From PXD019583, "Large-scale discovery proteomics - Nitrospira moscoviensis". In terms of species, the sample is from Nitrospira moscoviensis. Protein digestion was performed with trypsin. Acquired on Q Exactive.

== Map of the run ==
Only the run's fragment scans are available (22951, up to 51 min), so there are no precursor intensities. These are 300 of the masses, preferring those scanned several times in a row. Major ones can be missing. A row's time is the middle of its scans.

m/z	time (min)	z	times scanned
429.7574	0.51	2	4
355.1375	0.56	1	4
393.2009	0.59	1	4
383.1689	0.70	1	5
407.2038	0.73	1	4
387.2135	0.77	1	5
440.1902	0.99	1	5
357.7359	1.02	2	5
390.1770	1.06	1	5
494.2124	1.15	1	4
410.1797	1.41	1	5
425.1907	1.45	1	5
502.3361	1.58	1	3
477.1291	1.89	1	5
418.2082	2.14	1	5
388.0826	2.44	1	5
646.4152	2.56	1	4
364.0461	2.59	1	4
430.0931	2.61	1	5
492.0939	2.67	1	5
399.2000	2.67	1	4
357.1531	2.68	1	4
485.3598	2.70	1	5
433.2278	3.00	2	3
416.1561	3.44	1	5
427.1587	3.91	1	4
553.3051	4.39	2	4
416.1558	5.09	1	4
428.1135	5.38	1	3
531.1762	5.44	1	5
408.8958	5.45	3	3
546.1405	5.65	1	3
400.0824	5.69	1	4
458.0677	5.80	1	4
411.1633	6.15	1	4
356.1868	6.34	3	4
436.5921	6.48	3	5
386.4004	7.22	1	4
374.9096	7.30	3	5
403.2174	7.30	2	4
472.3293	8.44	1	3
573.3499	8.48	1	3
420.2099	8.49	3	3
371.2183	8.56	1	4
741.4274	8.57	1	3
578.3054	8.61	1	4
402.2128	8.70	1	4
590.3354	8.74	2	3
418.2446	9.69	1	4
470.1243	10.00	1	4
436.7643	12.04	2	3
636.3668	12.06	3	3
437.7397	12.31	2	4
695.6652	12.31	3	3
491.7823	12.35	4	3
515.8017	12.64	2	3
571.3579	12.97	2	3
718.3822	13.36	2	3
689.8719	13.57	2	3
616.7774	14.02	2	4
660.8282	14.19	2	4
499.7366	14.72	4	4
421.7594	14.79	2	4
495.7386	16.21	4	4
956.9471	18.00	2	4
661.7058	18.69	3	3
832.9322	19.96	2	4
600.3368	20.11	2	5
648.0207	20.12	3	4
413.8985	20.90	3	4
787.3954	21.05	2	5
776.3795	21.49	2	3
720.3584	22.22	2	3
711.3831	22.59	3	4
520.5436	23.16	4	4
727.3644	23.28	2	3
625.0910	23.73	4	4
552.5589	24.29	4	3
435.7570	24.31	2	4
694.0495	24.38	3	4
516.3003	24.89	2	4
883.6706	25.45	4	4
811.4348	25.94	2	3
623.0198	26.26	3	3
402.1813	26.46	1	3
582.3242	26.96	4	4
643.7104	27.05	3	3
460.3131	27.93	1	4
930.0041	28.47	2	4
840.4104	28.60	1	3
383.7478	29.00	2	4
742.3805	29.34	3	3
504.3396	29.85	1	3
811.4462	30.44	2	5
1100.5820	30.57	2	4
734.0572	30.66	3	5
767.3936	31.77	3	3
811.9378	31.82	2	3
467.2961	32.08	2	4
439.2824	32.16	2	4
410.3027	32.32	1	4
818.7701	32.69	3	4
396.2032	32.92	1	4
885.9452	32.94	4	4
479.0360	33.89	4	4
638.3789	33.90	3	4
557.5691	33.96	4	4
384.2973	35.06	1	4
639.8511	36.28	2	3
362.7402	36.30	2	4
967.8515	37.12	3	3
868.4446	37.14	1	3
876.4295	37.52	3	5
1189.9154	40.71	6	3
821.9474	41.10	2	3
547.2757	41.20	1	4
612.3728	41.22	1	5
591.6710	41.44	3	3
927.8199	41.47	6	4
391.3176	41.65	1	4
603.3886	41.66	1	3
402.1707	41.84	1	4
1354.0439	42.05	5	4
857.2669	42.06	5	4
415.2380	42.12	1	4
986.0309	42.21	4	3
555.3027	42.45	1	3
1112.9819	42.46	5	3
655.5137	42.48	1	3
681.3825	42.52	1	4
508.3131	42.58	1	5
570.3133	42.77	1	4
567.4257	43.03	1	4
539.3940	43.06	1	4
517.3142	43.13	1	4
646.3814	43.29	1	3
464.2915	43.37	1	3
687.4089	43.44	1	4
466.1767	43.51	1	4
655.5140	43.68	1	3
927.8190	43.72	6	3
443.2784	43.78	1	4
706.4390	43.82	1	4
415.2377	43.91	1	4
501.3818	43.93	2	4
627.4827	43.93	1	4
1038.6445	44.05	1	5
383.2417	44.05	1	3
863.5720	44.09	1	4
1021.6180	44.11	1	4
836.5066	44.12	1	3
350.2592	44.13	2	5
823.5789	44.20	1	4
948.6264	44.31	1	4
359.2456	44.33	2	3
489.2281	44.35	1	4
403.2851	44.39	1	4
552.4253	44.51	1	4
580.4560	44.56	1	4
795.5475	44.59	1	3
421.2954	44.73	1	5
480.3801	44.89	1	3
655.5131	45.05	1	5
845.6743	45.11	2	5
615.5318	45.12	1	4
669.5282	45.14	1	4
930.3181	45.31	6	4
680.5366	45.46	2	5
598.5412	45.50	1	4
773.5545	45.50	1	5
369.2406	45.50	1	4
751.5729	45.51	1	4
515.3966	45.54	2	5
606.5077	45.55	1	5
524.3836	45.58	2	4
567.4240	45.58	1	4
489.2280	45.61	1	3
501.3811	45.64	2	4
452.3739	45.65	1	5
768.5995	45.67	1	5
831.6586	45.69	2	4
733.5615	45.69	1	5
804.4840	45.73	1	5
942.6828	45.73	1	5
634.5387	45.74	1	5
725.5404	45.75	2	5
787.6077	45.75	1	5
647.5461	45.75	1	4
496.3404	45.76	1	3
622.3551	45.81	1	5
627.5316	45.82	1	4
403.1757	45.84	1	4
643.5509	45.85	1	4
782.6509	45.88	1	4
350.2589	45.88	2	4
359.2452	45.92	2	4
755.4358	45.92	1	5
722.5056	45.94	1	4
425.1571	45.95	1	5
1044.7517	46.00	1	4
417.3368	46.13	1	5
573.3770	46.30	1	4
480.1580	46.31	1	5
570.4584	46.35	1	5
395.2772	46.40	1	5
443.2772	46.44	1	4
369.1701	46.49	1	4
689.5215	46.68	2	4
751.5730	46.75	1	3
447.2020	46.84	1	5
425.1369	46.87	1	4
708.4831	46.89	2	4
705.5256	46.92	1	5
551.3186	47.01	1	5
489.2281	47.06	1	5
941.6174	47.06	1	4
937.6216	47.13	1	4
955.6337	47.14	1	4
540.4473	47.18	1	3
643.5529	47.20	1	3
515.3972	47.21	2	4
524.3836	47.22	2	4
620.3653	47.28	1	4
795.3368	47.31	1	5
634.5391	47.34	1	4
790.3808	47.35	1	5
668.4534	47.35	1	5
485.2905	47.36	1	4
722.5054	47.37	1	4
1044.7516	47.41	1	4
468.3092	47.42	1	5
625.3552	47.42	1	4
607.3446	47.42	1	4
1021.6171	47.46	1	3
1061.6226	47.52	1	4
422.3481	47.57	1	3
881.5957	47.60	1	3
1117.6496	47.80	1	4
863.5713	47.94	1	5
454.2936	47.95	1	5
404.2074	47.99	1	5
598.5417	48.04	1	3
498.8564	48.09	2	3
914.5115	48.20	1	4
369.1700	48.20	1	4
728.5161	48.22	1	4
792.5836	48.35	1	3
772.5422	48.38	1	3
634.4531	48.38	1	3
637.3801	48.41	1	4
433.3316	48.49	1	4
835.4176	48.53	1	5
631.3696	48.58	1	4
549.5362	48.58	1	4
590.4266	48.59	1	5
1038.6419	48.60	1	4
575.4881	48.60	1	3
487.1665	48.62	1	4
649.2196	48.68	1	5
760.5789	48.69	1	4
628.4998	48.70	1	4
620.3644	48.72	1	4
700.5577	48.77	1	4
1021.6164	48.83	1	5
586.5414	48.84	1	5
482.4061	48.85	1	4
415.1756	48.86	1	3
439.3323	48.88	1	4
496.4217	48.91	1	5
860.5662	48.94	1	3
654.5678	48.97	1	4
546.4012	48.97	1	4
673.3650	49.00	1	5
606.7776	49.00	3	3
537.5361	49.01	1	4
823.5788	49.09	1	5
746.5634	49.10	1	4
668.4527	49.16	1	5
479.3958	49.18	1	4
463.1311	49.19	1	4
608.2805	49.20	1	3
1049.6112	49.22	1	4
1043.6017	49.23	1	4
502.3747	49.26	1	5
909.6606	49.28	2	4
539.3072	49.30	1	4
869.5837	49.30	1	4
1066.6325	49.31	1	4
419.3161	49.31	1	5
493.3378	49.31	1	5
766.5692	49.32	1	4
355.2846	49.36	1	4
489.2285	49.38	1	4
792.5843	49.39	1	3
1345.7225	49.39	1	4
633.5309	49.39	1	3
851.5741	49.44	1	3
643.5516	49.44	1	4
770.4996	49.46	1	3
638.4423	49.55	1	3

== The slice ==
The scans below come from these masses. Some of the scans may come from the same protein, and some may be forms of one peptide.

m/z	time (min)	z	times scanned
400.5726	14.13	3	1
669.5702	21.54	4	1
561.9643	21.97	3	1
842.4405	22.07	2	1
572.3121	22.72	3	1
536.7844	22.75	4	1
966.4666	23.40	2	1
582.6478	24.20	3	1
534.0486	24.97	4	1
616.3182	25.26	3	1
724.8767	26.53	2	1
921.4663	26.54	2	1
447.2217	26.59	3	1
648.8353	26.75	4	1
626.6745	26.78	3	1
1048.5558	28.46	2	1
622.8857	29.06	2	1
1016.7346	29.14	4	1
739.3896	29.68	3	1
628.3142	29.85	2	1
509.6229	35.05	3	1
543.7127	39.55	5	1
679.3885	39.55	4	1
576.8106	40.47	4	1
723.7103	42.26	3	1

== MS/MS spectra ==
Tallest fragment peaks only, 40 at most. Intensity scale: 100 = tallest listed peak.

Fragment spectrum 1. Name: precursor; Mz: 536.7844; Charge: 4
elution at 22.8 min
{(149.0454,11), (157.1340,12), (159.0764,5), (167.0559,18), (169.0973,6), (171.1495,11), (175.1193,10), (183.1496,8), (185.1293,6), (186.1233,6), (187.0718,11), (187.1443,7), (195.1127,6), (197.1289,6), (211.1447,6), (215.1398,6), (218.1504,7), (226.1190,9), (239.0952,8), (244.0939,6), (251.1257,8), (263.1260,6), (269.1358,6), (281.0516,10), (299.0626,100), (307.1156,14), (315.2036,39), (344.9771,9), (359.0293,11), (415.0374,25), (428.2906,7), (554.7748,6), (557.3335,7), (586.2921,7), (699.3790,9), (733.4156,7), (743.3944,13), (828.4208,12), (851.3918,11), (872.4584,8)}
Interpretation: GADGKEFKFQPPVGEELPAK
How sure: 0.90
Annotated peaks:
{(149.0454,11) "n/a", (157.1340,12) "n/a", (159.0764,5) "n/a", (167.0559,18) "n/a", (169.0973,6) "n/a", (171.1495,11) "n/a", (175.1193,10) "n/a", (183.1496,8) "n/a", (185.1293,6) "n/a", (186.1233,6) "n/a", (187.0718,11) "n/a", (187.1443,7) "n/a", (195.1127,6) "n/a", (197.1289,6) "n/a", (211.1447,6) "n/a", (215.1398,6) "n/a", (218.1504,7) "y2", (226.1190,9) "n/a", (239.0952,8) "n/a", (244.0939,6) "b3", (251.1257,8) "n/a", (263.1260,6) "n/a", (269.1358,6) "n/a", (281.0516,10) "n/a", (299.0626,100) "n/a", (307.1156,14) "n/a", (315.2036,39) "y3", (344.9771,9) "n/a", (359.0293,11) "n/a", (415.0374,25) "n/a", (428.2906,7) "y4", (554.7748,6) "b10++", (557.3335,7) "y5", (586.2921,7) "n/a", (699.3790,9) "n/a", (733.4156,7) "n/a", (743.3944,13) "y7", (828.4208,12) "n/a", (851.3918,11) "n/a", (872.4584,8) "n/a"}

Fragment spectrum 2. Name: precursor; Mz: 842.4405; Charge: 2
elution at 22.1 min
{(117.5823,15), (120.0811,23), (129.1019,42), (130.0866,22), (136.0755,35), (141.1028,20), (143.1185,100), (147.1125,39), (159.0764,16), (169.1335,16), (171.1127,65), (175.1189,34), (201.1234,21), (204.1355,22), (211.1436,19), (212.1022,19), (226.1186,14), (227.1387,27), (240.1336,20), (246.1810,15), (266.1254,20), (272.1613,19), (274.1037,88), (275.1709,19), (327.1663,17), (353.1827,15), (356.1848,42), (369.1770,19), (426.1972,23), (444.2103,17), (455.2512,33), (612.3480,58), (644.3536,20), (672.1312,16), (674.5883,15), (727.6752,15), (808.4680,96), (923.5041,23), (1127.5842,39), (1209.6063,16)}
Interpretation: AVTGDLGFDPVHQTVK
How sure: 0.99
Annotated peaks:
{(117.5823,15) "n/a", (120.0811,23) "imm(F)", (129.1019,42) "y1-H2O", (130.0866,22) "y1-NH3", (136.0755,35) "n/a", (141.1028,20) "n/a", (143.1185,100) "a2", (147.1125,39) "y1", (159.0764,16) "internal TG", (169.1335,16) "n/a", (171.1127,65) "b2", (175.1189,34) "n/a", (201.1234,21) "internal VT", (204.1355,22) "n/a", (211.1436,19) "n/a", (212.1022,19) "n/a", (226.1186,14) "n/a", (227.1387,27) "n/a", (240.1336,20) "n/a", (246.1810,15) "y2", (266.1254,20) "internal HQ", (272.1613,19) "b3", (274.1037,88) "internal TGD", (275.1709,19) "n/a", (327.1663,17) "n/a", (353.1827,15) "n/a", (356.1848,42) "n/a", (369.1770,19) "n/a", (426.1972,23) "b5-H2O", (444.2103,17) "b5", (455.2512,33) "n/a", (612.3480,58) "y5", (644.3536,20) "n/a", (672.1312,16) "n/a", (674.5883,15) "n/a", (727.6752,15) "n/a", (808.4680,96) "y7", (923.5041,23) "y8", (1127.5842,39) "y10", (1209.6063,16) "b12"}

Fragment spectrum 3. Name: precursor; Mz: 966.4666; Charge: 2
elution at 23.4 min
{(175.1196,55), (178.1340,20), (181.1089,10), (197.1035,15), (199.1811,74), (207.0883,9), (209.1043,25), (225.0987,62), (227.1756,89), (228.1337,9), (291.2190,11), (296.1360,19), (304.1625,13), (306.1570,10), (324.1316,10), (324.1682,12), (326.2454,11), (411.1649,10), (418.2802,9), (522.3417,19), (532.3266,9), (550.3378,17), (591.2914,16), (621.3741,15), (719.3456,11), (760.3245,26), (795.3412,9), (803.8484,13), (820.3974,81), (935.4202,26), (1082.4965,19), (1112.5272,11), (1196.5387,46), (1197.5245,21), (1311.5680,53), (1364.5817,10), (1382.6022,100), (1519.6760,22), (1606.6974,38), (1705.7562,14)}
Interpretation: ILVSHADNFDTQTWER
How sure: 0.99
Annotated peaks:
{(175.1196,55) "y1", (178.1340,20) "n/a", (181.1089,10) "internal HA-CO", (197.1035,15) "internal SH-CO", (199.1811,74) "a2", (207.0883,9) "internal SH-H2O", (209.1043,25) "internal HA", (225.0987,62) "internal SH", (227.1756,89) "b2", (228.1337,9) "n/a", (291.2190,11) "n/a", (296.1360,19) "internal SHA", (304.1625,13) "y2", (306.1570,10) "internal VSH-H2O", (324.1316,10) "internal HAD", (324.1682,12) "internal VSH", (326.2454,11) "b3", (411.1649,10) "internal SHAD", (418.2802,9) "n/a", (522.3417,19) "a5", (532.3266,9) "b5-H2O", (550.3378,17) "b5", (591.2914,16) "y4", (621.3741,15) "b6", (719.3456,11) "y5", (760.3245,26) "y12++", (795.3412,9) "y13-NH3++", (803.8484,13) "y13++", (820.3974,81) "y6", (935.4202,26) "y7", (1082.4965,19) "y8", (1112.5272,11) "b10", (1196.5387,46) "y9", (1197.5245,21) "n/a", (1311.5680,53) "y10", (1364.5817,10) "y11-H2O", (1382.6022,100) "y11", (1519.6760,22) "y12", (1606.6974,38) "y13", (1705.7562,14) "y14"}

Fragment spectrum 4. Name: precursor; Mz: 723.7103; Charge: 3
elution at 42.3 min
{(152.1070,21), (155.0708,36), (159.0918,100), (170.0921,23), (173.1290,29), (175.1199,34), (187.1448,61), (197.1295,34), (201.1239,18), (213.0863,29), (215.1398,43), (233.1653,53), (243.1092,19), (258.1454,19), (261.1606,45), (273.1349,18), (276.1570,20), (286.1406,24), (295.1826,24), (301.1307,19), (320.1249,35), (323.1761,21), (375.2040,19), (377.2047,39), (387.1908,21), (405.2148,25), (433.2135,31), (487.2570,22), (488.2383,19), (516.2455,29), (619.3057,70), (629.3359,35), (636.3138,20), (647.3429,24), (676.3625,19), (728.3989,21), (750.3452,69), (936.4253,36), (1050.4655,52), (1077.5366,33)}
Interpretation: ITLGDFLVFINWMNQTEK
How sure: 0.90
Annotated peaks:
{(152.1070,21) "n/a", (155.0708,36) "n/a", (159.0918,100) "imm(W)", (170.0921,23) "n/a", (173.1290,29) "n/a", (175.1199,34) "n/a", (187.1448,61) "a2", (197.1295,34) "b2-H2O", (201.1239,18) "n/a", (213.0863,29) "n/a", (215.1398,43) "b2", (233.1653,53) "internal FL-CO", (243.1092,19) "internal NQ", (258.1454,19) "y2-H2O", (261.1606,45) "internal FL", (273.1349,18) "internal NW-CO", (276.1570,20) "y2", (286.1406,24) "internal LGD", (295.1826,24) "n/a", (301.1307,19) "internal NW", (320.1249,35) "internal GDF", (323.1761,21) "n/a", (375.2040,19) "internal FIN", (377.2047,39) "y3", (387.1908,21) "internal TLGD", (405.2148,25) "n/a", (433.2135,31) "n/a", (487.2570,22) "y4-H2O", (488.2383,19) "y4-NH3", (516.2455,29) "n/a", (619.3057,70) "y5", (629.3359,35) "b6-H2O", (636.3138,20) "n/a", (647.3429,24) "b6", (676.3625,19) "n/a", (728.3989,21) "n/a", (750.3452,69) "y6", (936.4253,36) "y7", (1050.4655,52) "y8", (1077.5366,33) "n/a"}

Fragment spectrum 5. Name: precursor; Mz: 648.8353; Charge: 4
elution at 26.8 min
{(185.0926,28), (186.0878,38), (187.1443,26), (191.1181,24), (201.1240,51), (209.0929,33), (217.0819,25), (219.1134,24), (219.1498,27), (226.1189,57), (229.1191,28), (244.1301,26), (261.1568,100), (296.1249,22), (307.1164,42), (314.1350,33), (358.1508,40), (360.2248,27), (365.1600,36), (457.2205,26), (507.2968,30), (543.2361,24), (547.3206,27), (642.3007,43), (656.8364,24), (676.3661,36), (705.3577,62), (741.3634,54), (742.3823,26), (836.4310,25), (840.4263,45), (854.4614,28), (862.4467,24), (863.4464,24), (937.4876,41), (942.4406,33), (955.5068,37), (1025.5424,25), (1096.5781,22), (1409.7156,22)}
Interpretation: GQYGHVVLTVEPSEAGKGFEFVNK
How sure: 0.99
Annotated peaks:
{(185.0926,28) "internal PS", (186.0878,38) "b2", (187.1443,26) "n/a", (191.1181,24) "n/a", (201.1240,51) "internal TV", (209.0929,33) "n/a", (217.0819,25) "internal SE", (219.1134,24) "n/a", (219.1498,27) "n/a", (226.1189,57) "n/a", (229.1191,28) "internal VE", (244.1301,26) "y2-NH3", (261.1568,100) "y2", (296.1249,22) "internal EPS-H2O", (307.1164,42) "n/a", (314.1350,33) "internal EPS", (358.1508,40) "internal YGH", (360.2248,27) "y3", (365.1600,36) "n/a", (457.2205,26) "internal YGHV", (507.2968,30) "y4", (543.2361,24) "b5", (547.3206,27) "n/a", (642.3007,43) "b6", (656.8364,24) "y12++", (676.3661,36) "n/a", (705.3577,62) "y13++", (741.3634,54) "b7", (742.3823,26) "n/a", (836.4310,25) "b8-H2O", (840.4263,45) "y7", (854.4614,28) "b8", (862.4467,24) "n/a", (863.4464,24) "n/a", (937.4876,41) "b9-H2O", (942.4406,33) "n/a", (955.5068,37) "b9", (1025.5424,25) "y9", (1096.5781,22) "y10", (1409.7156,22) "y13"}

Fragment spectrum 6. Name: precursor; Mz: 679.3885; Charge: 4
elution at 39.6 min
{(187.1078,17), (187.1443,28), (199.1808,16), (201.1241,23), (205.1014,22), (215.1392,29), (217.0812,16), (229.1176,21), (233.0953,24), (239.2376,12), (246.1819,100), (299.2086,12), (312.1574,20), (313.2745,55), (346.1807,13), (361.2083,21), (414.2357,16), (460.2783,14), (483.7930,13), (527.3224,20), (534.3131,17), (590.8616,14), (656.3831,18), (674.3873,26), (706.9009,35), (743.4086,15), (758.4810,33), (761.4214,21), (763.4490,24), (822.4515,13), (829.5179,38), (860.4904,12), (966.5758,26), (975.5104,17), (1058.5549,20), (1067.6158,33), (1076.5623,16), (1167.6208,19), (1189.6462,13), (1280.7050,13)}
Interpretation: GKIDLFSVDTLITMLTHAGLKVDVK
How sure: 0.99
Annotated peaks:
{(187.1078,17) "internal SV", (187.1443,28) "internal TL-CO", (199.1808,16) "n/a", (201.1241,23) "internal ID-CO", (205.1014,22) "internal TM-CO", (215.1392,29) "internal TL", (217.0812,16) "internal DT", (229.1176,21) "internal ID", (233.0953,24) "internal TM", (239.2376,12) "n/a", (246.1819,100) "y2", (299.2086,12) "b3", (312.1574,20) "n/a", (313.2745,55) "n/a", (346.1807,13) "internal ITM", (361.2083,21) "y3", (414.2357,16) "b4", (460.2783,14) "y4", (483.7930,13) "y9++", (527.3224,20) "b5", (534.3131,17) "y10++", (590.8616,14) "y11++", (656.3831,18) "y12++", (674.3873,26) "b6", (706.9009,35) "y13++", (743.4086,15) "b7-H2O", (758.4810,33) "y7", (761.4214,21) "b7", (763.4490,24) "y14++", (822.4515,13) "n/a", (829.5179,38) "y8", (860.4904,12) "b8", (966.5758,26) "y9", (975.5104,17) "b9", (1058.5549,20) "b10-H2O", (1067.6158,33) "y10", (1076.5623,16) "b10", (1167.6208,19) "n/a", (1189.6462,13) "b11", (1280.7050,13) "n/a"}

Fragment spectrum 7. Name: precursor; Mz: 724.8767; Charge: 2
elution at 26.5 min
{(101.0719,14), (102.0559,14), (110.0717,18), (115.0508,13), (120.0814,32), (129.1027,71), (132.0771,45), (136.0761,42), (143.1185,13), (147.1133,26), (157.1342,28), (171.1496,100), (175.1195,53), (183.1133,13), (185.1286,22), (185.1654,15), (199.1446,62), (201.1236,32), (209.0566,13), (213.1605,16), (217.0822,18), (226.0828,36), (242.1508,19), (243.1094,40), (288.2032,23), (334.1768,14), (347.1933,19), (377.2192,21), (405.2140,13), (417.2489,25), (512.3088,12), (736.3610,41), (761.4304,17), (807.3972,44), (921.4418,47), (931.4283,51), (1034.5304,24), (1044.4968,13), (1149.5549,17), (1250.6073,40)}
Interpretation: VVTDLNAGFDEIR
How sure: 0.99
Annotated peaks:
{(101.0719,14) "n/a", (102.0559,14) "imm(E)", (110.0717,18) "n/a", (115.0508,13) "n/a", (120.0814,32) "imm(F)", (129.1027,71) "n/a", (132.0771,45) "n/a", (136.0761,42) "n/a", (143.1185,13) "n/a", (147.1133,26) "n/a", (157.1342,28) "n/a", (171.1496,100) "a2", (175.1195,53) "y1", (183.1133,13) "internal VT-H2O", (185.1286,22) "n/a", (185.1654,15) "n/a", (199.1446,62) "b2", (201.1236,32) "internal VT", (209.0566,13) "n/a", (213.1605,16) "n/a", (217.0822,18) "internal TD", (226.0828,36) "n/a", (242.1508,19) "n/a", (243.1094,40) "internal NAG", (288.2032,23) "y2", (334.1768,14) "n/a", (347.1933,19) "n/a", (377.2192,21) "n/a", (405.2140,13) "n/a", (417.2489,25) "y3", (512.3088,12) "n/a", (736.3610,41) "y6", (761.4304,17) "n/a", (807.3972,44) "y7", (921.4418,47) "y8", (931.4283,51) "n/a", (1034.5304,24) "y9", (1044.4968,13) "n/a", (1149.5549,17) "y10", (1250.6073,40) "y11"}

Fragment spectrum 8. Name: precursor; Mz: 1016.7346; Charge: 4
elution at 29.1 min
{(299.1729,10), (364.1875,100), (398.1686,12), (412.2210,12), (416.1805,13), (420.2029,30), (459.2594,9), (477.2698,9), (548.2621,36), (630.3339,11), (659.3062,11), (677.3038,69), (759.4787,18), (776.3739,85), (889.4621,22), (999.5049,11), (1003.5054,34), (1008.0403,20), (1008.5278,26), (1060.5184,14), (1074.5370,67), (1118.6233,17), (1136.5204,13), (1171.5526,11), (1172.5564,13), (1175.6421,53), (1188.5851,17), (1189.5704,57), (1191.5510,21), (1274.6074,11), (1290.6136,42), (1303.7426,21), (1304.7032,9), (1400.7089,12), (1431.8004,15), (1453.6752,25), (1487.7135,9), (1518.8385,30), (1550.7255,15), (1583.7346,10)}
Interpretation: no reliable match
Seems to contain ions of: ESAQVSGAKGPFDLSASLLR (2+), giving b4 416.1805, y10 1118.6233, y11 1175.6421, b13 1274.6074, y12 1303.7426, y14 1431.8004

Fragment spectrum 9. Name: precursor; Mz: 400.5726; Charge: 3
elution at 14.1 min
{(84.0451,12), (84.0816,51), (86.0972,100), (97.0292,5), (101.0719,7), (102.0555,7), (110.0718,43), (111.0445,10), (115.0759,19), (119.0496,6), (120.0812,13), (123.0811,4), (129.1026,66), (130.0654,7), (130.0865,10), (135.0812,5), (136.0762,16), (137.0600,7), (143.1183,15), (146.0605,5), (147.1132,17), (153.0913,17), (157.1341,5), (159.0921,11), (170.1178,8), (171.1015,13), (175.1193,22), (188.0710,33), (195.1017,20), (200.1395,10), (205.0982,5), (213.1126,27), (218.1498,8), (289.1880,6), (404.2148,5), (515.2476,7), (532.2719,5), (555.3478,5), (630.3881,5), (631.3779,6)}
Interpretation: IAKELIQDAAK
How sure: 0.99
Annotated peaks:
{(84.0451,12) "imm(E-H2O)", (84.0816,51) "imm(K-NH3)", (86.0972,100) "imm(L/I)", (97.0292,5) "n/a", (101.0719,7) "imm(Q)", (102.0555,7) "imm(E)", (110.0718,43) "n/a", (111.0445,10) "n/a", (115.0759,19) "n/a", (119.0496,6) "n/a", (120.0812,13) "n/a", (123.0811,4) "n/a", (129.1026,66) "y1-H2O", (130.0654,7) "n/a", (130.0865,10) "y1-NH3", (135.0812,5) "n/a", (136.0762,16) "n/a", (137.0600,7) "n/a", (143.1183,15) "n/a", (146.0605,5) "n/a", (147.1132,17) "y1", (153.0913,17) "n/a", (157.1341,5) "a2", (159.0921,11) "n/a", (170.1178,8) "n/a", (171.1015,13) "n/a", (175.1193,22) "n/a", (188.0710,33) "n/a", (195.1017,20) "n/a", (200.1395,10) "y2-H2O", (205.0982,5) "n/a", (213.1126,27) "n/a", (218.1498,8) "y2", (289.1880,6) "y3", (404.2148,5) "y4", (515.2476,7) "y5-NH3", (532.2719,5) "y5", (555.3478,5) "b5", (630.3881,5) "n/a", (631.3779,6) "n/a"}

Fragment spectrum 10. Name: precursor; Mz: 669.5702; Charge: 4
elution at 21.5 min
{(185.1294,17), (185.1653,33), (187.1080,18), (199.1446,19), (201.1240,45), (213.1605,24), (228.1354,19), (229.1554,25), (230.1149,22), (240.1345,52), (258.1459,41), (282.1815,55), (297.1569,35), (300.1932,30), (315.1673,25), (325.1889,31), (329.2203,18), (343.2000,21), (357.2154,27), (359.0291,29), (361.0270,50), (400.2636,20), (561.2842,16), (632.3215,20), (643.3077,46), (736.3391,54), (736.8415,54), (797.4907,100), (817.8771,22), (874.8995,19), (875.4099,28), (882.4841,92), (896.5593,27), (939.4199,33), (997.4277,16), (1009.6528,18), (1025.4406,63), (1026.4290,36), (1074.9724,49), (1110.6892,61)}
Interpretation: GIGSIVVGDENYGEGSSREHAAMSPR
How sure: 0.90
Annotated peaks:
{(185.1294,17) "n/a", (185.1653,33) "n/a", (187.1080,18) "n/a", (199.1446,19) "n/a", (201.1240,45) "n/a", (213.1605,24) "n/a", (228.1354,19) "b3", (229.1554,25) "n/a", (230.1149,22) "n/a", (240.1345,52) "internal IGS-H2O", (258.1459,41) "internal IGS", (282.1815,55) "internal SIV-H2O", (297.1569,35) "b4-H2O", (300.1932,30) "internal SIV", (315.1673,25) "b4", (325.1889,31) "n/a", (329.2203,18) "n/a", (343.2000,21) "n/a", (357.2154,27) "internal GSIV", (359.0291,29) "n/a", (361.0270,50) "n/a", (400.2636,20) "n/a", (561.2842,16) "y5", (632.3215,20) "y6", (643.3077,46) "y12++", (736.3391,54) "y14++", (736.8415,54) "y14++ isotope", (797.4907,100) "n/a", (817.8771,22) "y15++", (874.8995,19) "y16++", (875.4099,28) "n/a", (882.4841,92) "n/a", (896.5593,27) "n/a", (939.4199,33) "y17++", (997.4277,16) "n/a", (1009.6528,18) "n/a", (1025.4406,63) "y19++", (1026.4290,36) "n/a", (1074.9724,49) "y20++", (1110.6892,61) "n/a"}

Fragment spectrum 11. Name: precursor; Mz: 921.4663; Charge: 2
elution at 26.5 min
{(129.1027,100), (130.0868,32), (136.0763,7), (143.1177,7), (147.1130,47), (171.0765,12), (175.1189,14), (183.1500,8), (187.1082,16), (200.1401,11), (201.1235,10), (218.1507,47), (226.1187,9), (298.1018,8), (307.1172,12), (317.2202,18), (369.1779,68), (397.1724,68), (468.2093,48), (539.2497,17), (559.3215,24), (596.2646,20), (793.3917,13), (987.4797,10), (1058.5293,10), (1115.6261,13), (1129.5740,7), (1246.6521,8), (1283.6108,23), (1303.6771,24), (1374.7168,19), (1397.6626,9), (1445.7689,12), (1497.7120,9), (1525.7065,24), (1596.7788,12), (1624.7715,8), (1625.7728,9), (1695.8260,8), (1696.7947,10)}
Interpretation: [-17.0265]-QADVAAGMATRLDGGQVAK
How sure: 0.99
Annotated peaks:
{(129.1027,100) "y1-H2O", (130.0868,32) "y1-NH3", (136.0763,7) "n/a", (143.1177,7) "n/a", (147.1130,47) "y1", (171.0765,12) "n/a", (175.1189,14) "n/a", (183.1500,8) "n/a", (187.1082,16) "n/a", (200.1401,11) "y2-H2O", (201.1235,10) "y2-NH3", (218.1507,47) "y2", (226.1187,9) "n/a", (298.1018,8) "b3", (307.1172,12) "n/a", (317.2202,18) "y3", (369.1779,68) "a4", (397.1724,68) "b4", (468.2093,48) "b5", (539.2497,17) "b6", (559.3215,24) "y6", (596.2646,20) "b7", (793.3917,13) "n/a", (987.4797,10) "n/a", (1058.5293,10) "n/a", (1115.6261,13) "y11", (1129.5740,7) "n/a", (1246.6521,8) "y12", (1283.6108,23) "b13", (1303.6771,24) "y13", (1374.7168,19) "y14", (1397.6626,9) "b15", (1445.7689,12) "y15", (1497.7120,9) "a16", (1525.7065,24) "b16", (1596.7788,12) "a17", (1624.7715,8) "b17", (1625.7728,9) "b17 isotope", (1695.8260,8) "b18", (1696.7947,10) "n/a"}

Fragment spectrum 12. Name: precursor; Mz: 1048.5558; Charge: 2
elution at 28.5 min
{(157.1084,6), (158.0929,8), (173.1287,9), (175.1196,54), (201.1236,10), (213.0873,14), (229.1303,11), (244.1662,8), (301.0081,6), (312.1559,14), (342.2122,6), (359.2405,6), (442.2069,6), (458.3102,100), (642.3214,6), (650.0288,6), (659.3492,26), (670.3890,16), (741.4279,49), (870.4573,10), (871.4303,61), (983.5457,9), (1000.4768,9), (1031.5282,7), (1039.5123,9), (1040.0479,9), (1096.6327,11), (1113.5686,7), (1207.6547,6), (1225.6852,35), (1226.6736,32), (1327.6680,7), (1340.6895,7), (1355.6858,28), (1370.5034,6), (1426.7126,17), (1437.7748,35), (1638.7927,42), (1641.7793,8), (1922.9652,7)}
Interpretation: SLSSQRPDELLEAPDVLAR
How sure: 0.99
Annotated peaks:
{(157.1084,6) "y1-H2O", (158.0929,8) "y1-NH3", (173.1287,9) "a2", (175.1196,54) "y1", (201.1236,10) "b2", (213.0873,14) "internal PD", (229.1303,11) "y2-NH3", (244.1662,8) "n/a", (301.0081,6) "n/a", (312.1559,14) "internal PDV", (342.2122,6) "y3-NH3", (359.2405,6) "y3", (442.2069,6) "n/a", (458.3102,100) "y4", (642.3214,6) "b6-NH3", (650.0288,6) "n/a", (659.3492,26) "b6", (670.3890,16) "y6", (741.4279,49) "y7", (870.4573,10) "n/a", (871.4303,61) "b8", (983.5457,9) "y9", (1000.4768,9) "b9", (1031.5282,7) "n/a", (1039.5123,9) "n/a", (1040.0479,9) "prec-NH3++", (1096.6327,11) "y10", (1113.5686,7) "b10", (1207.6547,6) "n/a", (1225.6852,35) "y11", (1226.6736,32) "n/a", (1327.6680,7) "n/a", (1340.6895,7) "n/a", (1355.6858,28) "b12", (1370.5034,6) "n/a", (1426.7126,17) "b13", (1437.7748,35) "y13", (1638.7927,42) "b15", (1641.7793,8) "n/a", (1922.9652,7) "n/a"}

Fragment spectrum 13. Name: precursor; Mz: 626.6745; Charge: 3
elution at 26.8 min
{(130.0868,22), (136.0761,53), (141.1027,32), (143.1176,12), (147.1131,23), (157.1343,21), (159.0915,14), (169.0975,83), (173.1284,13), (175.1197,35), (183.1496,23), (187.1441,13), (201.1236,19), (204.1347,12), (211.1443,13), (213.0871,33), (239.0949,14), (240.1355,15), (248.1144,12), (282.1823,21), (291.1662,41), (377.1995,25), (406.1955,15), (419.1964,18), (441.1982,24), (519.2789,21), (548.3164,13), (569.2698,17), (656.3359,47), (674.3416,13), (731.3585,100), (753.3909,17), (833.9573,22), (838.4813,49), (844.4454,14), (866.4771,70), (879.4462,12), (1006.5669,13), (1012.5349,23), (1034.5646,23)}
Interpretation: ALDRAEPLPALPDLDSGK
How sure: 0.99
Annotated peaks:
{(130.0868,22) "y1-NH3", (136.0761,53) "n/a", (141.1027,32) "internal PA-CO", (143.1176,12) "n/a", (147.1131,23) "y1", (157.1343,21) "a2", (159.0915,14) "n/a", (169.0975,83) "internal PA", (173.1284,13) "n/a", (175.1197,35) "n/a", (183.1496,23) "internal PL-CO", (187.1441,13) "n/a", (201.1236,19) "n/a", (204.1347,12) "y2", (211.1443,13) "internal PL", (213.0871,33) "internal PD", (239.0949,14) "n/a", (240.1355,15) "n/a", (248.1144,12) "n/a", (282.1823,21) "internal LPA", (291.1662,41) "y3", (377.1995,25) "b7++", (406.1955,15) "y4", (419.1964,18) "n/a", (441.1982,24) "internal PDLD", (519.2789,21) "y5", (548.3164,13) "n/a", (569.2698,17) "n/a", (656.3359,47) "b6", (674.3416,13) "n/a", (731.3585,100) "y7", (753.3909,17) "b7", (833.9573,22) "n/a", (838.4813,49) "a8", (844.4454,14) "y8", (866.4771,70) "b8", (879.4462,12) "n/a", (1006.5669,13) "a10", (1012.5349,23) "y10", (1034.5646,23) "b10"}

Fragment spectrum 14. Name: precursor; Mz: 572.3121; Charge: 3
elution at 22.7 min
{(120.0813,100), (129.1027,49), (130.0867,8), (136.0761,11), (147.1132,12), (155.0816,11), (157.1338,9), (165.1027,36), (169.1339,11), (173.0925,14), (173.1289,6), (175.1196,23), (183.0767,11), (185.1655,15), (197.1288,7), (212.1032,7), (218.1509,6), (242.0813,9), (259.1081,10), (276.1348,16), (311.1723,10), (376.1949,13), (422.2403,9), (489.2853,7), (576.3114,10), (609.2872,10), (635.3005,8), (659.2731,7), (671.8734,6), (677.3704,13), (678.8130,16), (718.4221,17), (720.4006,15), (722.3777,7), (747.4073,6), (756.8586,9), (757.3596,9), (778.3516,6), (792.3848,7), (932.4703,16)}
Interpretation: FQPPVGEELPAKGFAK
How sure: 0.90
Annotated peaks:
{(120.0813,100) "imm(F)", (129.1027,49) "y1-H2O", (130.0867,8) "y1-NH3", (136.0761,11) "n/a", (147.1132,12) "y1", (155.0816,11) "n/a", (157.1338,9) "n/a", (165.1027,36) "n/a", (169.1339,11) "n/a", (173.0925,14) "n/a", (173.1289,6) "n/a", (175.1196,23) "n/a", (183.0767,11) "n/a", (185.1655,15) "n/a", (197.1288,7) "n/a", (212.1032,7) "n/a", (218.1509,6) "y2", (242.0813,9) "n/a", (259.1081,10) "b2-NH3", (276.1348,16) "b2", (311.1723,10) "n/a", (376.1949,13) "n/a", (422.2403,9) "y4", (489.2853,7) "n/a", (576.3114,10) "n/a", (609.2872,10) "internal PPVGEE", (635.3005,8) "n/a", (659.2731,7) "n/a", (671.8734,6) "y13++", (677.3704,13) "n/a", (678.8130,16) "n/a", (718.4221,17) "y7", (720.4006,15) "y14++", (722.3777,7) "n/a", (747.4073,6) "n/a", (756.8586,9) "n/a", (757.3596,9) "n/a", (778.3516,6) "n/a", (792.3848,7) "n/a", (932.4703,16) "n/a"}

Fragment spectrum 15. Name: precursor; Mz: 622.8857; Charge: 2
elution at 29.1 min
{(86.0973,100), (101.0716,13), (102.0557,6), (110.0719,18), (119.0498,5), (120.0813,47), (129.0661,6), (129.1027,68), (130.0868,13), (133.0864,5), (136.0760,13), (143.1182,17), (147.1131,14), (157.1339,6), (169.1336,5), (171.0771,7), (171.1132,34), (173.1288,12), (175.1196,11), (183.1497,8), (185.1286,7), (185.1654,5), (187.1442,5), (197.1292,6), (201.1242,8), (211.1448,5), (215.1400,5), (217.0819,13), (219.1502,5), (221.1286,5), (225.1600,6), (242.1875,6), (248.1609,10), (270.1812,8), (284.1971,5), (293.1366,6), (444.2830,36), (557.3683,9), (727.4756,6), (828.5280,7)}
Interpretation: VAVFTGILPVTK
How sure: 0.99
Annotated peaks:
{(86.0973,100) "imm(L/I)", (101.0716,13) "n/a", (102.0557,6) "n/a", (110.0719,18) "n/a", (119.0498,5) "n/a", (120.0813,47) "imm(F)", (129.0661,6) "n/a", (129.1027,68) "y1-H2O", (130.0868,13) "y1-NH3", (133.0864,5) "n/a", (136.0760,13) "n/a", (143.1182,17) "a2", (147.1131,14) "y1", (157.1339,6) "n/a", (169.1336,5) "internal PV-CO", (171.0771,7) "n/a", (171.1132,34) "b2", (173.1288,12) "internal VT-CO", (175.1196,11) "n/a", (183.1497,8) "internal LP-CO", (185.1286,7) "n/a", (185.1654,5) "n/a", (187.1442,5) "n/a", (197.1292,6) "internal PV", (201.1242,8) "internal VT", (211.1448,5) "internal LP", (215.1400,5) "n/a", (217.0819,13) "n/a", (219.1502,5) "n/a", (221.1286,5) "n/a", (225.1600,6) "n/a", (242.1875,6) "a3", (248.1609,10) "y2", (270.1812,8) "b3", (284.1971,5) "internal GIL", (293.1366,6) "n/a", (444.2830,36) "y4", (557.3683,9) "y5", (727.4756,6) "y7", (828.5280,7) "y8"}

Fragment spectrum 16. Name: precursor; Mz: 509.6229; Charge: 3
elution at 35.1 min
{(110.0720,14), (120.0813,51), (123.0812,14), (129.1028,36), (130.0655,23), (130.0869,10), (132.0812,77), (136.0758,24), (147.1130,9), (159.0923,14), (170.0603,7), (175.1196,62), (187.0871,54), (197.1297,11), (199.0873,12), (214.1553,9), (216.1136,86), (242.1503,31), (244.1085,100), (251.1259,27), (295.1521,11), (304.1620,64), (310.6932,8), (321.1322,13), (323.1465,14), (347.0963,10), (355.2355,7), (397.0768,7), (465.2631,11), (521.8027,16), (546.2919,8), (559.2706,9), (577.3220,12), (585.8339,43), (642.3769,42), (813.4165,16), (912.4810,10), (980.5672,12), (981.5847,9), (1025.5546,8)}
Interpretation: GWIQLVQRLEER
How sure: 0.99
Annotated peaks:
{(110.0720,14) "n/a", (120.0813,51) "n/a", (123.0812,14) "n/a", (129.1028,36) "n/a", (130.0655,23) "n/a", (130.0869,10) "n/a", (132.0812,77) "n/a", (136.0758,24) "n/a", (147.1130,9) "n/a", (159.0923,14) "imm(W)", (170.0603,7) "n/a", (175.1196,62) "y1", (187.0871,54) "n/a", (197.1297,11) "n/a", (199.0873,12) "n/a", (214.1553,9) "internal IQ-CO", (216.1136,86) "a2", (242.1503,31) "internal IQ", (244.1085,100) "b2", (251.1259,27) "n/a", (295.1521,11) "n/a", (304.1620,64) "y2", (310.6932,8) "n/a", (321.1322,13) "n/a", (323.1465,14) "n/a", (347.0963,10) "n/a", (355.2355,7) "internal IQL", (397.0768,7) "n/a", (465.2631,11) "y7++", (521.8027,16) "y8++", (546.2919,8) "y4", (559.2706,9) "n/a", (577.3220,12) "y9-NH3++", (585.8339,43) "y9++", (642.3769,42) "y10++", (813.4165,16) "y6-NH3", (912.4810,10) "n/a", (980.5672,12) "n/a", (981.5847,9) "n/a", (1025.5546,8) "n/a"}

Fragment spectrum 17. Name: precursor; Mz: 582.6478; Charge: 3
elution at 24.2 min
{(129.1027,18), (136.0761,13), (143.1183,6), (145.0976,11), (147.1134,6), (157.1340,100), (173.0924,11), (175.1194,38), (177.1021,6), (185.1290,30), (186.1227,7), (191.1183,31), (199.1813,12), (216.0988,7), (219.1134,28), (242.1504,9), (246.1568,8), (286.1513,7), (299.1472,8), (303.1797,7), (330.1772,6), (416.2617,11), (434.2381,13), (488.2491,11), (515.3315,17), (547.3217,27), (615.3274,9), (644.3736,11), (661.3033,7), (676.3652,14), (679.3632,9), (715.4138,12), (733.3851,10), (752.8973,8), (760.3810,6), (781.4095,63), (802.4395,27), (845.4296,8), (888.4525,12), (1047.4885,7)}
Interpretation: ALGFGRDQVSAEVLQR
How sure: 0.99
Annotated peaks:
{(129.1027,18) "n/a", (136.0761,13) "n/a", (143.1183,6) "n/a", (145.0976,11) "n/a", (147.1134,6) "n/a", (157.1340,100) "a2", (173.0924,11) "n/a", (175.1194,38) "y1", (177.1021,6) "n/a", (185.1290,30) "b2", (186.1227,7) "n/a", (191.1183,31) "n/a", (199.1813,12) "n/a", (216.0988,7) "n/a", (219.1134,28) "n/a", (242.1504,9) "b3", (246.1568,8) "n/a", (286.1513,7) "y2-NH3", (299.1472,8) "n/a", (303.1797,7) "y2", (330.1772,6) "n/a", (416.2617,11) "y3", (434.2381,13) "n/a", (488.2491,11) "n/a", (515.3315,17) "y4", (547.3217,27) "n/a", (615.3274,9) "n/a", (644.3736,11) "y5", (661.3033,7) "n/a", (676.3652,14) "n/a", (679.3632,9) "y12++", (715.4138,12) "y6", (733.3851,10) "n/a", (752.8973,8) "y13++", (760.3810,6) "n/a", (781.4095,63) "y14++", (802.4395,27) "y7", (845.4296,8) "b8", (888.4525,12) "n/a", (1047.4885,7) "n/a"}

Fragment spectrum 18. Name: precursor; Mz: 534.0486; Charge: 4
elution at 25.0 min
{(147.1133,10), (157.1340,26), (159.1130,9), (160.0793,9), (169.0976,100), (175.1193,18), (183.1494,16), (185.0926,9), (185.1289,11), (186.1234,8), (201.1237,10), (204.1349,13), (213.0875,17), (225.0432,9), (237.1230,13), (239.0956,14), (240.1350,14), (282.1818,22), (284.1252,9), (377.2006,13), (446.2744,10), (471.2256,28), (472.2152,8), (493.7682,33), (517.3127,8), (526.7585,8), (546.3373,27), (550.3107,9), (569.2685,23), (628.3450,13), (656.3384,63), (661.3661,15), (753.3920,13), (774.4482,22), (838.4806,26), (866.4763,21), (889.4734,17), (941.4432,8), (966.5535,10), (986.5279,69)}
Relative to scan 13, the neutral mass is about 255.16 Da heavier. Shared peaks include that scan's b6, b7, b7++ and b8. Moved by the same mass: that scan's y3 to 546.3373 (y5 here), y4 to 661.3661 (y6 here), y5 to 774.4482 (y7 here), y7 to 986.5279 (y9 here).
Interpretation: ALDRAEPLPALPDLDSGKVR
How sure: 0.99
Annotated peaks:
{(147.1133,10) "n/a", (157.1340,26) "a2", (159.1130,9) "n/a", (160.0793,9) "n/a", (169.0976,100) "internal PA", (175.1193,18) "y1", (183.1494,16) "n/a", (185.0926,9) "internal PD-CO", (185.1289,11) "b2", (186.1234,8) "internal GK", (201.1237,10) "n/a", (204.1349,13) "n/a", (213.0875,17) "internal PD", (225.0432,9) "n/a", (237.1230,13) "n/a", (239.0956,14) "n/a", (240.1350,14) "n/a", (282.1818,22) "internal LPA", (284.1252,9) "n/a", (377.2006,13) "b7++", (446.2744,10) "n/a", (471.2256,28) "n/a", (472.2152,8) "internal DRAE", (493.7682,33) "y9++", (517.3127,8) "n/a", (526.7585,8) "n/a", (546.3373,27) "y5", (550.3107,9) "y10++", (569.2685,23) "n/a", (628.3450,13) "a6", (656.3384,63) "b6", (661.3661,15) "y6", (753.3920,13) "b7", (774.4482,22) "y7", (838.4806,26) "a8", (866.4763,21) "b8", (889.4734,17) "y8", (941.4432,8) "n/a", (966.5535,10) "n/a", (986.5279,69) "y9"}

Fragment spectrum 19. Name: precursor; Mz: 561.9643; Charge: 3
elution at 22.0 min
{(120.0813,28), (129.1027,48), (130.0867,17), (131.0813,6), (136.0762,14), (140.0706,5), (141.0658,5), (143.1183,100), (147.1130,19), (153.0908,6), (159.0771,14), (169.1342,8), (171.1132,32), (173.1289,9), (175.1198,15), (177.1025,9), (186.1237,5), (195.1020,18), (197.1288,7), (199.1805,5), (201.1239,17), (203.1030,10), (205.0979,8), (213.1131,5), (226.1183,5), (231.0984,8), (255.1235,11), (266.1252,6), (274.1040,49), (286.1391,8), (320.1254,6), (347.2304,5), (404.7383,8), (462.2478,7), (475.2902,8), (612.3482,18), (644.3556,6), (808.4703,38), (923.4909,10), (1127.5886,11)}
The same neutral mass as scan 2, in a different charge state and at about the same time. Recurring here: that scan's b2, y1, y5, y7, y8 and y10.
Interpretation: AVTGDLGFDPVHQTVK
How sure: 0.99
Annotated peaks:
{(120.0813,28) "imm(F)", (129.1027,48) "y1-H2O", (130.0867,17) "y1-NH3", (131.0813,6) "internal TG-CO", (136.0762,14) "n/a", (140.0706,5) "n/a", (141.0658,5) "internal TG-H2O", (143.1183,100) "a2", (147.1130,19) "y1", (153.0908,6) "n/a", (159.0771,14) "internal TG", (169.1342,8) "internal PV-CO", (171.1132,32) "b2", (173.1289,9) "internal VT-CO", (175.1198,15) "n/a", (177.1025,9) "internal GF-CO", (186.1237,5) "n/a", (195.1020,18) "n/a", (197.1288,7) "internal PV", (199.1805,5) "n/a", (201.1239,17) "internal VT", (203.1030,10) "n/a", (205.0979,8) "internal GF", (213.1131,5) "n/a", (226.1183,5) "n/a", (231.0984,8) "n/a", (255.1235,11) "n/a", (266.1252,6) "internal HQ", (274.1040,49) "internal TGD", (286.1391,8) "internal GDL", (320.1254,6) "internal GFD", (347.2304,5) "y3", (404.7383,8) "y7++", (462.2478,7) "y8++", (475.2902,8) "y4", (612.3482,18) "y5", (644.3556,6) "n/a", (808.4703,38) "y7", (923.4909,10) "y8", (1127.5886,11) "y10"}

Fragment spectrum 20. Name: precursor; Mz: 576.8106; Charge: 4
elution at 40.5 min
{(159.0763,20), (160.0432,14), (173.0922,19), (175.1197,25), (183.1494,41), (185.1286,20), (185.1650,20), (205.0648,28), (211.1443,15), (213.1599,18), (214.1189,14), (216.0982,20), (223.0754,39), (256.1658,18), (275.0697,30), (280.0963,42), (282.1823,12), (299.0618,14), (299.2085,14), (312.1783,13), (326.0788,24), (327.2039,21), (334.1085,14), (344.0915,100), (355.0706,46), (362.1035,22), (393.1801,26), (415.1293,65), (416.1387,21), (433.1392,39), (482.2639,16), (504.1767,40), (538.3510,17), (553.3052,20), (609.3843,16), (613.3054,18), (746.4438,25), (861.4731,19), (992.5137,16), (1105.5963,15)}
Interpretation: ATPIAEAMMALVLMDHALLHR
How sure: 0.90
Annotated peaks:
{(159.0763,20) "n/a", (160.0432,14) "n/a", (173.0922,19) "b2", (175.1197,25) "y1", (183.1494,41) "n/a", (185.1286,20) "n/a", (185.1650,20) "n/a", (205.0648,28) "n/a", (211.1443,15) "n/a", (213.1599,18) "n/a", (214.1189,14) "n/a", (216.0982,20) "n/a", (223.0754,39) "n/a", (256.1658,18) "n/a", (275.0697,30) "n/a", (280.0963,42) "n/a", (282.1823,12) "n/a", (299.0618,14) "n/a", (299.2085,14) "n/a", (312.1783,13) "y2", (326.0788,24) "n/a", (327.2039,21) "n/a", (334.1085,14) "n/a", (344.0915,100) "n/a", (355.0706,46) "n/a", (362.1035,22) "n/a", (393.1801,26) "n/a", (415.1293,65) "n/a", (416.1387,21) "n/a", (433.1392,39) "n/a", (482.2639,16) "n/a", (504.1767,40) "n/a", (538.3510,17) "y4", (553.3052,20) "y9++", (609.3843,16) "y5", (613.3054,18) "n/a", (746.4438,25) "y6", (861.4731,19) "y7", (992.5137,16) "y8", (1105.5963,15) "y9"}

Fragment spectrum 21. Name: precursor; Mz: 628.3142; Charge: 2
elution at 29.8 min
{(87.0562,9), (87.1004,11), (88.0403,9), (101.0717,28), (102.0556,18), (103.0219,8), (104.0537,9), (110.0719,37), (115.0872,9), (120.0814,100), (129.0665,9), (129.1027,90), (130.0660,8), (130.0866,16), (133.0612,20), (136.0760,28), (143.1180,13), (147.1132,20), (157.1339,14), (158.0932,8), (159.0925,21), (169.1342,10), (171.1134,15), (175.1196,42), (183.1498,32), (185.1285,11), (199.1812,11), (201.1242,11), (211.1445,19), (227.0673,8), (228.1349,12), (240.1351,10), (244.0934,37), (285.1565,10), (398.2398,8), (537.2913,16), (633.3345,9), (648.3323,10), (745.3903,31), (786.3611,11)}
Interpretation: DQLIFFSEEK
How sure: 0.90
Annotated peaks:
{(87.0562,9) "n/a", (87.1004,11) "n/a", (88.0403,9) "a1", (101.0717,28) "imm(Q)", (102.0556,18) "imm(E)", (103.0219,8) "n/a", (104.0537,9) "n/a", (110.0719,37) "n/a", (115.0872,9) "n/a", (120.0814,100) "imm(F)", (129.0665,9) "n/a", (129.1027,90) "y1-H2O", (130.0660,8) "n/a", (130.0866,16) "y1-NH3", (133.0612,20) "n/a", (136.0760,28) "n/a", (143.1180,13) "n/a", (147.1132,20) "y1", (157.1339,14) "n/a", (158.0932,8) "n/a", (159.0925,21) "n/a", (169.1342,10) "n/a", (171.1134,15) "n/a", (175.1196,42) "n/a", (183.1498,32) "n/a", (185.1285,11) "n/a", (199.1812,11) "n/a", (201.1242,11) "n/a", (211.1445,19) "n/a", (227.0673,8) "b2-NH3", (228.1349,12) "n/a", (240.1351,10) "n/a", (244.0934,37) "b2", (285.1565,10) "n/a", (398.2398,8) "n/a", (537.2913,16) "n/a", (633.3345,9) "n/a", (648.3323,10) "n/a", (745.3903,31) "n/a", (786.3611,11) "y6"}

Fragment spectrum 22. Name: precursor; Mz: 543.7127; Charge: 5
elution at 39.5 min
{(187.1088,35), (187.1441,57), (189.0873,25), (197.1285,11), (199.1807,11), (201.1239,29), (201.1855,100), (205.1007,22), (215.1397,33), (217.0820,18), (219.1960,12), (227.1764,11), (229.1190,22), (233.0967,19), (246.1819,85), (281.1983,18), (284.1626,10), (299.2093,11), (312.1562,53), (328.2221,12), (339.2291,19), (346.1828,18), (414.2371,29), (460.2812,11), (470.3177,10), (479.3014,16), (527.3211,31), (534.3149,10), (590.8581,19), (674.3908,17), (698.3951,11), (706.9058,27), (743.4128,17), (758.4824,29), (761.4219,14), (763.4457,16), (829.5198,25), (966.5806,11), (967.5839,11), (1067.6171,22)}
Same neutral mass as scan 6, at another charge and at about the same time. The peaks in common include that scan's y7, y8, y9, y10, y10++, y11++, y13++ and y14++.
Interpretation: GKIDLFSVDTLITMLTHAGLKVDVK
How sure: 0.99
Annotated peaks:
{(187.1088,35) "internal SV", (187.1441,57) "internal TL-CO", (189.0873,25) "internal DT-CO", (197.1285,11) "internal TL-H2O", (199.1807,11) "internal LI-CO", (201.1239,29) "internal ID-CO", (201.1855,100) "n/a", (205.1007,22) "internal TM-CO", (215.1397,33) "internal TL", (217.0820,18) "internal DT", (219.1960,12) "n/a", (227.1764,11) "internal LI", (229.1190,22) "internal ID", (233.0967,19) "internal TM", (246.1819,85) "y2", (281.1983,18) "b3-H2O", (284.1626,10) "n/a", (299.2093,11) "b3", (312.1562,53) "n/a", (328.2221,12) "internal TLI", (339.2291,19) "n/a", (346.1828,18) "internal ITM", (414.2371,29) "b4", (460.2812,11) "y4", (470.3177,10) "n/a", (479.3014,16) "n/a", (527.3211,31) "b5", (534.3149,10) "y10++", (590.8581,19) "y11++", (674.3908,17) "b6", (698.3951,11) "y13-NH3++", (706.9058,27) "y13++", (743.4128,17) "b7-H2O", (758.4824,29) "y7", (761.4219,14) "b7", (763.4457,16) "y14++", (829.5198,25) "y8", (966.5806,11) "y9", (967.5839,11) "y9 isotope", (1067.6171,22) "y10"}

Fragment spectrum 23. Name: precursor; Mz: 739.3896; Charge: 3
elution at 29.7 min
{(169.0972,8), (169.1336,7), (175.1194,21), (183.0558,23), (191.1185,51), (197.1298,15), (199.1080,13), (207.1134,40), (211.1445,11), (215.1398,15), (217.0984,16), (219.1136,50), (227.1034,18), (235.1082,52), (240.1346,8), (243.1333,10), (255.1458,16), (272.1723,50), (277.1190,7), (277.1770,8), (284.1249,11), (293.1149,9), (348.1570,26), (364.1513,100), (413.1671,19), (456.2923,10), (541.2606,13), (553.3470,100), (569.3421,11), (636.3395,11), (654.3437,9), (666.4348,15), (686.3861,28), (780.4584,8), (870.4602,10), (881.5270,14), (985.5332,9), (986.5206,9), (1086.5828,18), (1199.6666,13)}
Interpretation: no confident match

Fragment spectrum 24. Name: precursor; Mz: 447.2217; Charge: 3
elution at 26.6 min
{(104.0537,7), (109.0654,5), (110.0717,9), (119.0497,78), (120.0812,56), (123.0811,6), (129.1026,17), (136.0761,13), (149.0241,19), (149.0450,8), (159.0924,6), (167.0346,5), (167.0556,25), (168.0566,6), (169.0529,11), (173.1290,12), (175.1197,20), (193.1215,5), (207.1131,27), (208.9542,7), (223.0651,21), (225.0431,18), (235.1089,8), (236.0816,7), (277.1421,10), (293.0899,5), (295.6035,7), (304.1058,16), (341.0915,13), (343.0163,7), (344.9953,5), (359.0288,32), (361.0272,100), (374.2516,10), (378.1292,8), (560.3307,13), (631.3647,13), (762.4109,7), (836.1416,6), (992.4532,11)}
Interpretation: LSFDDMAWAKR
How sure: 0.99
Annotated peaks:
{(104.0537,7) "imm(M)", (109.0654,5) "n/a", (110.0717,9) "n/a", (119.0497,78) "n/a", (120.0812,56) "imm(F)", (123.0811,6) "n/a", (129.1026,17) "n/a", (136.0761,13) "n/a", (149.0241,19) "n/a", (149.0450,8) "n/a", (159.0924,6) "imm(W)", (167.0346,5) "n/a", (167.0556,25) "n/a", (168.0566,6) "n/a", (169.0529,11) "n/a", (173.1290,12) "a2", (175.1197,20) "y1", (193.1215,5) "n/a", (207.1131,27) "n/a", (208.9542,7) "n/a", (223.0651,21) "n/a", (225.0431,18) "n/a", (235.1089,8) "n/a", (236.0816,7) "n/a", (277.1421,10) "n/a", (293.0899,5) "n/a", (295.6035,7) "n/a", (304.1058,16) "n/a", (341.0915,13) "n/a", (343.0163,7) "n/a", (344.9953,5) "n/a", (359.0288,32) "n/a", (361.0272,100) "n/a", (374.2516,10) "y3", (378.1292,8) "internal FDD", (560.3307,13) "y4", (631.3647,13) "y5", (762.4109,7) "y6", (836.1416,6) "n/a", (992.4532,11) "y8"}

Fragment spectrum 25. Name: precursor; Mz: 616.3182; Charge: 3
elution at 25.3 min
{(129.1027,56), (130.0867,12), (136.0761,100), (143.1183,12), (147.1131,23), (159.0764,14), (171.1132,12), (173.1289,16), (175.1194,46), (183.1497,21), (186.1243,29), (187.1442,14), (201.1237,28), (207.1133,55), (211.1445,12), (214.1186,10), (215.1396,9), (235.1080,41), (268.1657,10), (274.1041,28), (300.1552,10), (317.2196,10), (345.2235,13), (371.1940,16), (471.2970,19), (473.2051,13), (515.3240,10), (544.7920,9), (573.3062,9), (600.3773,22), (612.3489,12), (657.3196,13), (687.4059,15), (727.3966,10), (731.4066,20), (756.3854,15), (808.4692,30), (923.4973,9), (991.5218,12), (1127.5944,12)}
Relative to scan 19, this peptide measures about 163.06 Da heavier. The peaks in common include that scan's y1, y5, y7, y8 and y10.
Interpretation: YAVTGDLGFDPVHQTVK
How sure: 0.90
Annotated peaks:
{(129.1027,56) "y1-H2O", (130.0867,12) "y1-NH3", (136.0761,100) "imm(Y)", (143.1183,12) "n/a", (147.1131,23) "y1", (159.0764,14) "n/a", (171.1132,12) "n/a", (173.1289,16) "n/a", (175.1194,46) "n/a", (183.1497,21) "n/a", (186.1243,29) "n/a", (187.1442,14) "n/a", (201.1237,28) "n/a", (207.1133,55) "a2", (211.1445,12) "n/a", (214.1186,10) "n/a", (215.1396,9) "n/a", (235.1080,41) "b2", (268.1657,10) "n/a", (274.1041,28) "internal TGD", (300.1552,10) "n/a", (317.2196,10) "n/a", (345.2235,13) "n/a", (371.1940,16) "n/a", (471.2970,19) "n/a", (473.2051,13) "n/a", (515.3240,10) "n/a", (544.7920,9) "n/a", (573.3062,9) "n/a", (600.3773,22) "n/a", (612.3489,12) "y5", (657.3196,13) "n/a", (687.4059,15) "n/a", (727.3966,10) "n/a", (731.4066,20) "n/a", (756.3854,15) "n/a", (808.4692,30) "y7", (923.4973,9) "y8", (991.5218,12) "n/a", (1127.5944,12) "y10"}

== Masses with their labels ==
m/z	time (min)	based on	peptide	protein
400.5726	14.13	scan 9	IAKELIQDAAK	Lipoprotein (A0A0K2GA76)
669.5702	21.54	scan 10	GIGSIVVGDENYGEGSSREHAAMSPR	acnA
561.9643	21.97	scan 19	AVTGDLGFDPVHQTVK	acnA
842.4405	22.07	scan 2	AVTGDLGFDPVHQTVK	acnA
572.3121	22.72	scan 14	FQPPVGEELPAKGFAK	acnA
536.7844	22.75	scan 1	GADGKEFKFQPPVGEELPAK	acnA
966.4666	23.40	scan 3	ILVSHADNFDTQTWER	acnA
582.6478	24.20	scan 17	ALGFGRDQVSAEVLQR	Putative Efflux transporter, membrane fusion protein (A0A0K2GIH5)
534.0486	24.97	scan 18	ALDRAEPLPALPDLDSGKVR	Uncharacterized protein (A0A0K2G7A8)
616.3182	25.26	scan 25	YAVTGDLGFDPVHQTVK	acnA
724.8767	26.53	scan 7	VVTDLNAGFDEIR	Putative 2-deoxycytidine 5-triphosphate deaminase (A0A0K2GHY9)
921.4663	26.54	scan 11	[-17.0265]-QADVAAGMATRLDGGQVAK	Lipoprotein (A0A0K2GA76)
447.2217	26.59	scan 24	LSFDDMAWAKR	mrcA
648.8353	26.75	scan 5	GQYGHVVLTVEPSEAGKGFEFVNK	fusA
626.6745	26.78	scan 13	ALDRAEPLPALPDLDSGK	Uncharacterized protein (A0A0K2G7A8)
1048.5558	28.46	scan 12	SLSSQRPDELLEAPDVLAR	Lipoprotein (A0A0K2GA76)
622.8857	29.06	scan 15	VAVFTGILPVTK	Putative Peptidase M48, Ste24p (A0A0K2GFH7)
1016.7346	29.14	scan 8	no label	-
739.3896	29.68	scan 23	no label	-
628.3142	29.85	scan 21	DQLIFFSEEK	Putative Peptidase M48, Ste24p (A0A0K2GFH7)
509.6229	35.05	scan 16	GWIQLVQRLEER	Uncharacterized protein (A0A0K2G7A8)
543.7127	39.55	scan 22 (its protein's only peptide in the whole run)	GKIDLFSVDTLITMLTHAGLKVDVK	HTH cro/C1-type domain-containing protein (A0A0K2GBW7) (rests on one peptide)
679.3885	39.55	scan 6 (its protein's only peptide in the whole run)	GKIDLFSVDTLITMLTHAGLKVDVK	HTH cro/C1-type domain-containing protein (A0A0K2GBW7) (rests on one peptide)
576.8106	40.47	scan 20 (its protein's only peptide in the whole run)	ATPIAEAMMALVLMDHALLHR	aroC (rests on one peptide)
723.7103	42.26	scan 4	ITLGDFLVFINWMNQTEK	Uncharacterized protein (A0A0K2G7A8)

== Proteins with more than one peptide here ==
- Scans 1, 2, 3, 10, 14, 19 and 25: 6 peptides of Aconitate hydratase A (acnA, A0A0K2G845). These scans cover residues 34-49, 470-510 and 626-651 of its 748 residues.
- Scans 4, 13, 16 and 18: 4 peptides of Uncharacterized protein (NITMOv2_0316, A0A0K2G7A8). These scans cover residues 17-66 of its 125 residues.
- Scans 9, 11 and 12: 3 peptides of Lipoprotein (NITMOv2_1444, A0A0K2GA76). These scans cover residues 103-132 and 134-152 of its 178 residues.
- Scans 15 and 21: 2 peptides of Putative Peptidase M48, Ste24p (NITMOv2_3322, A0A0K2GFH7). These scans cover residues 57-66 and 133-144 of its 316 residues.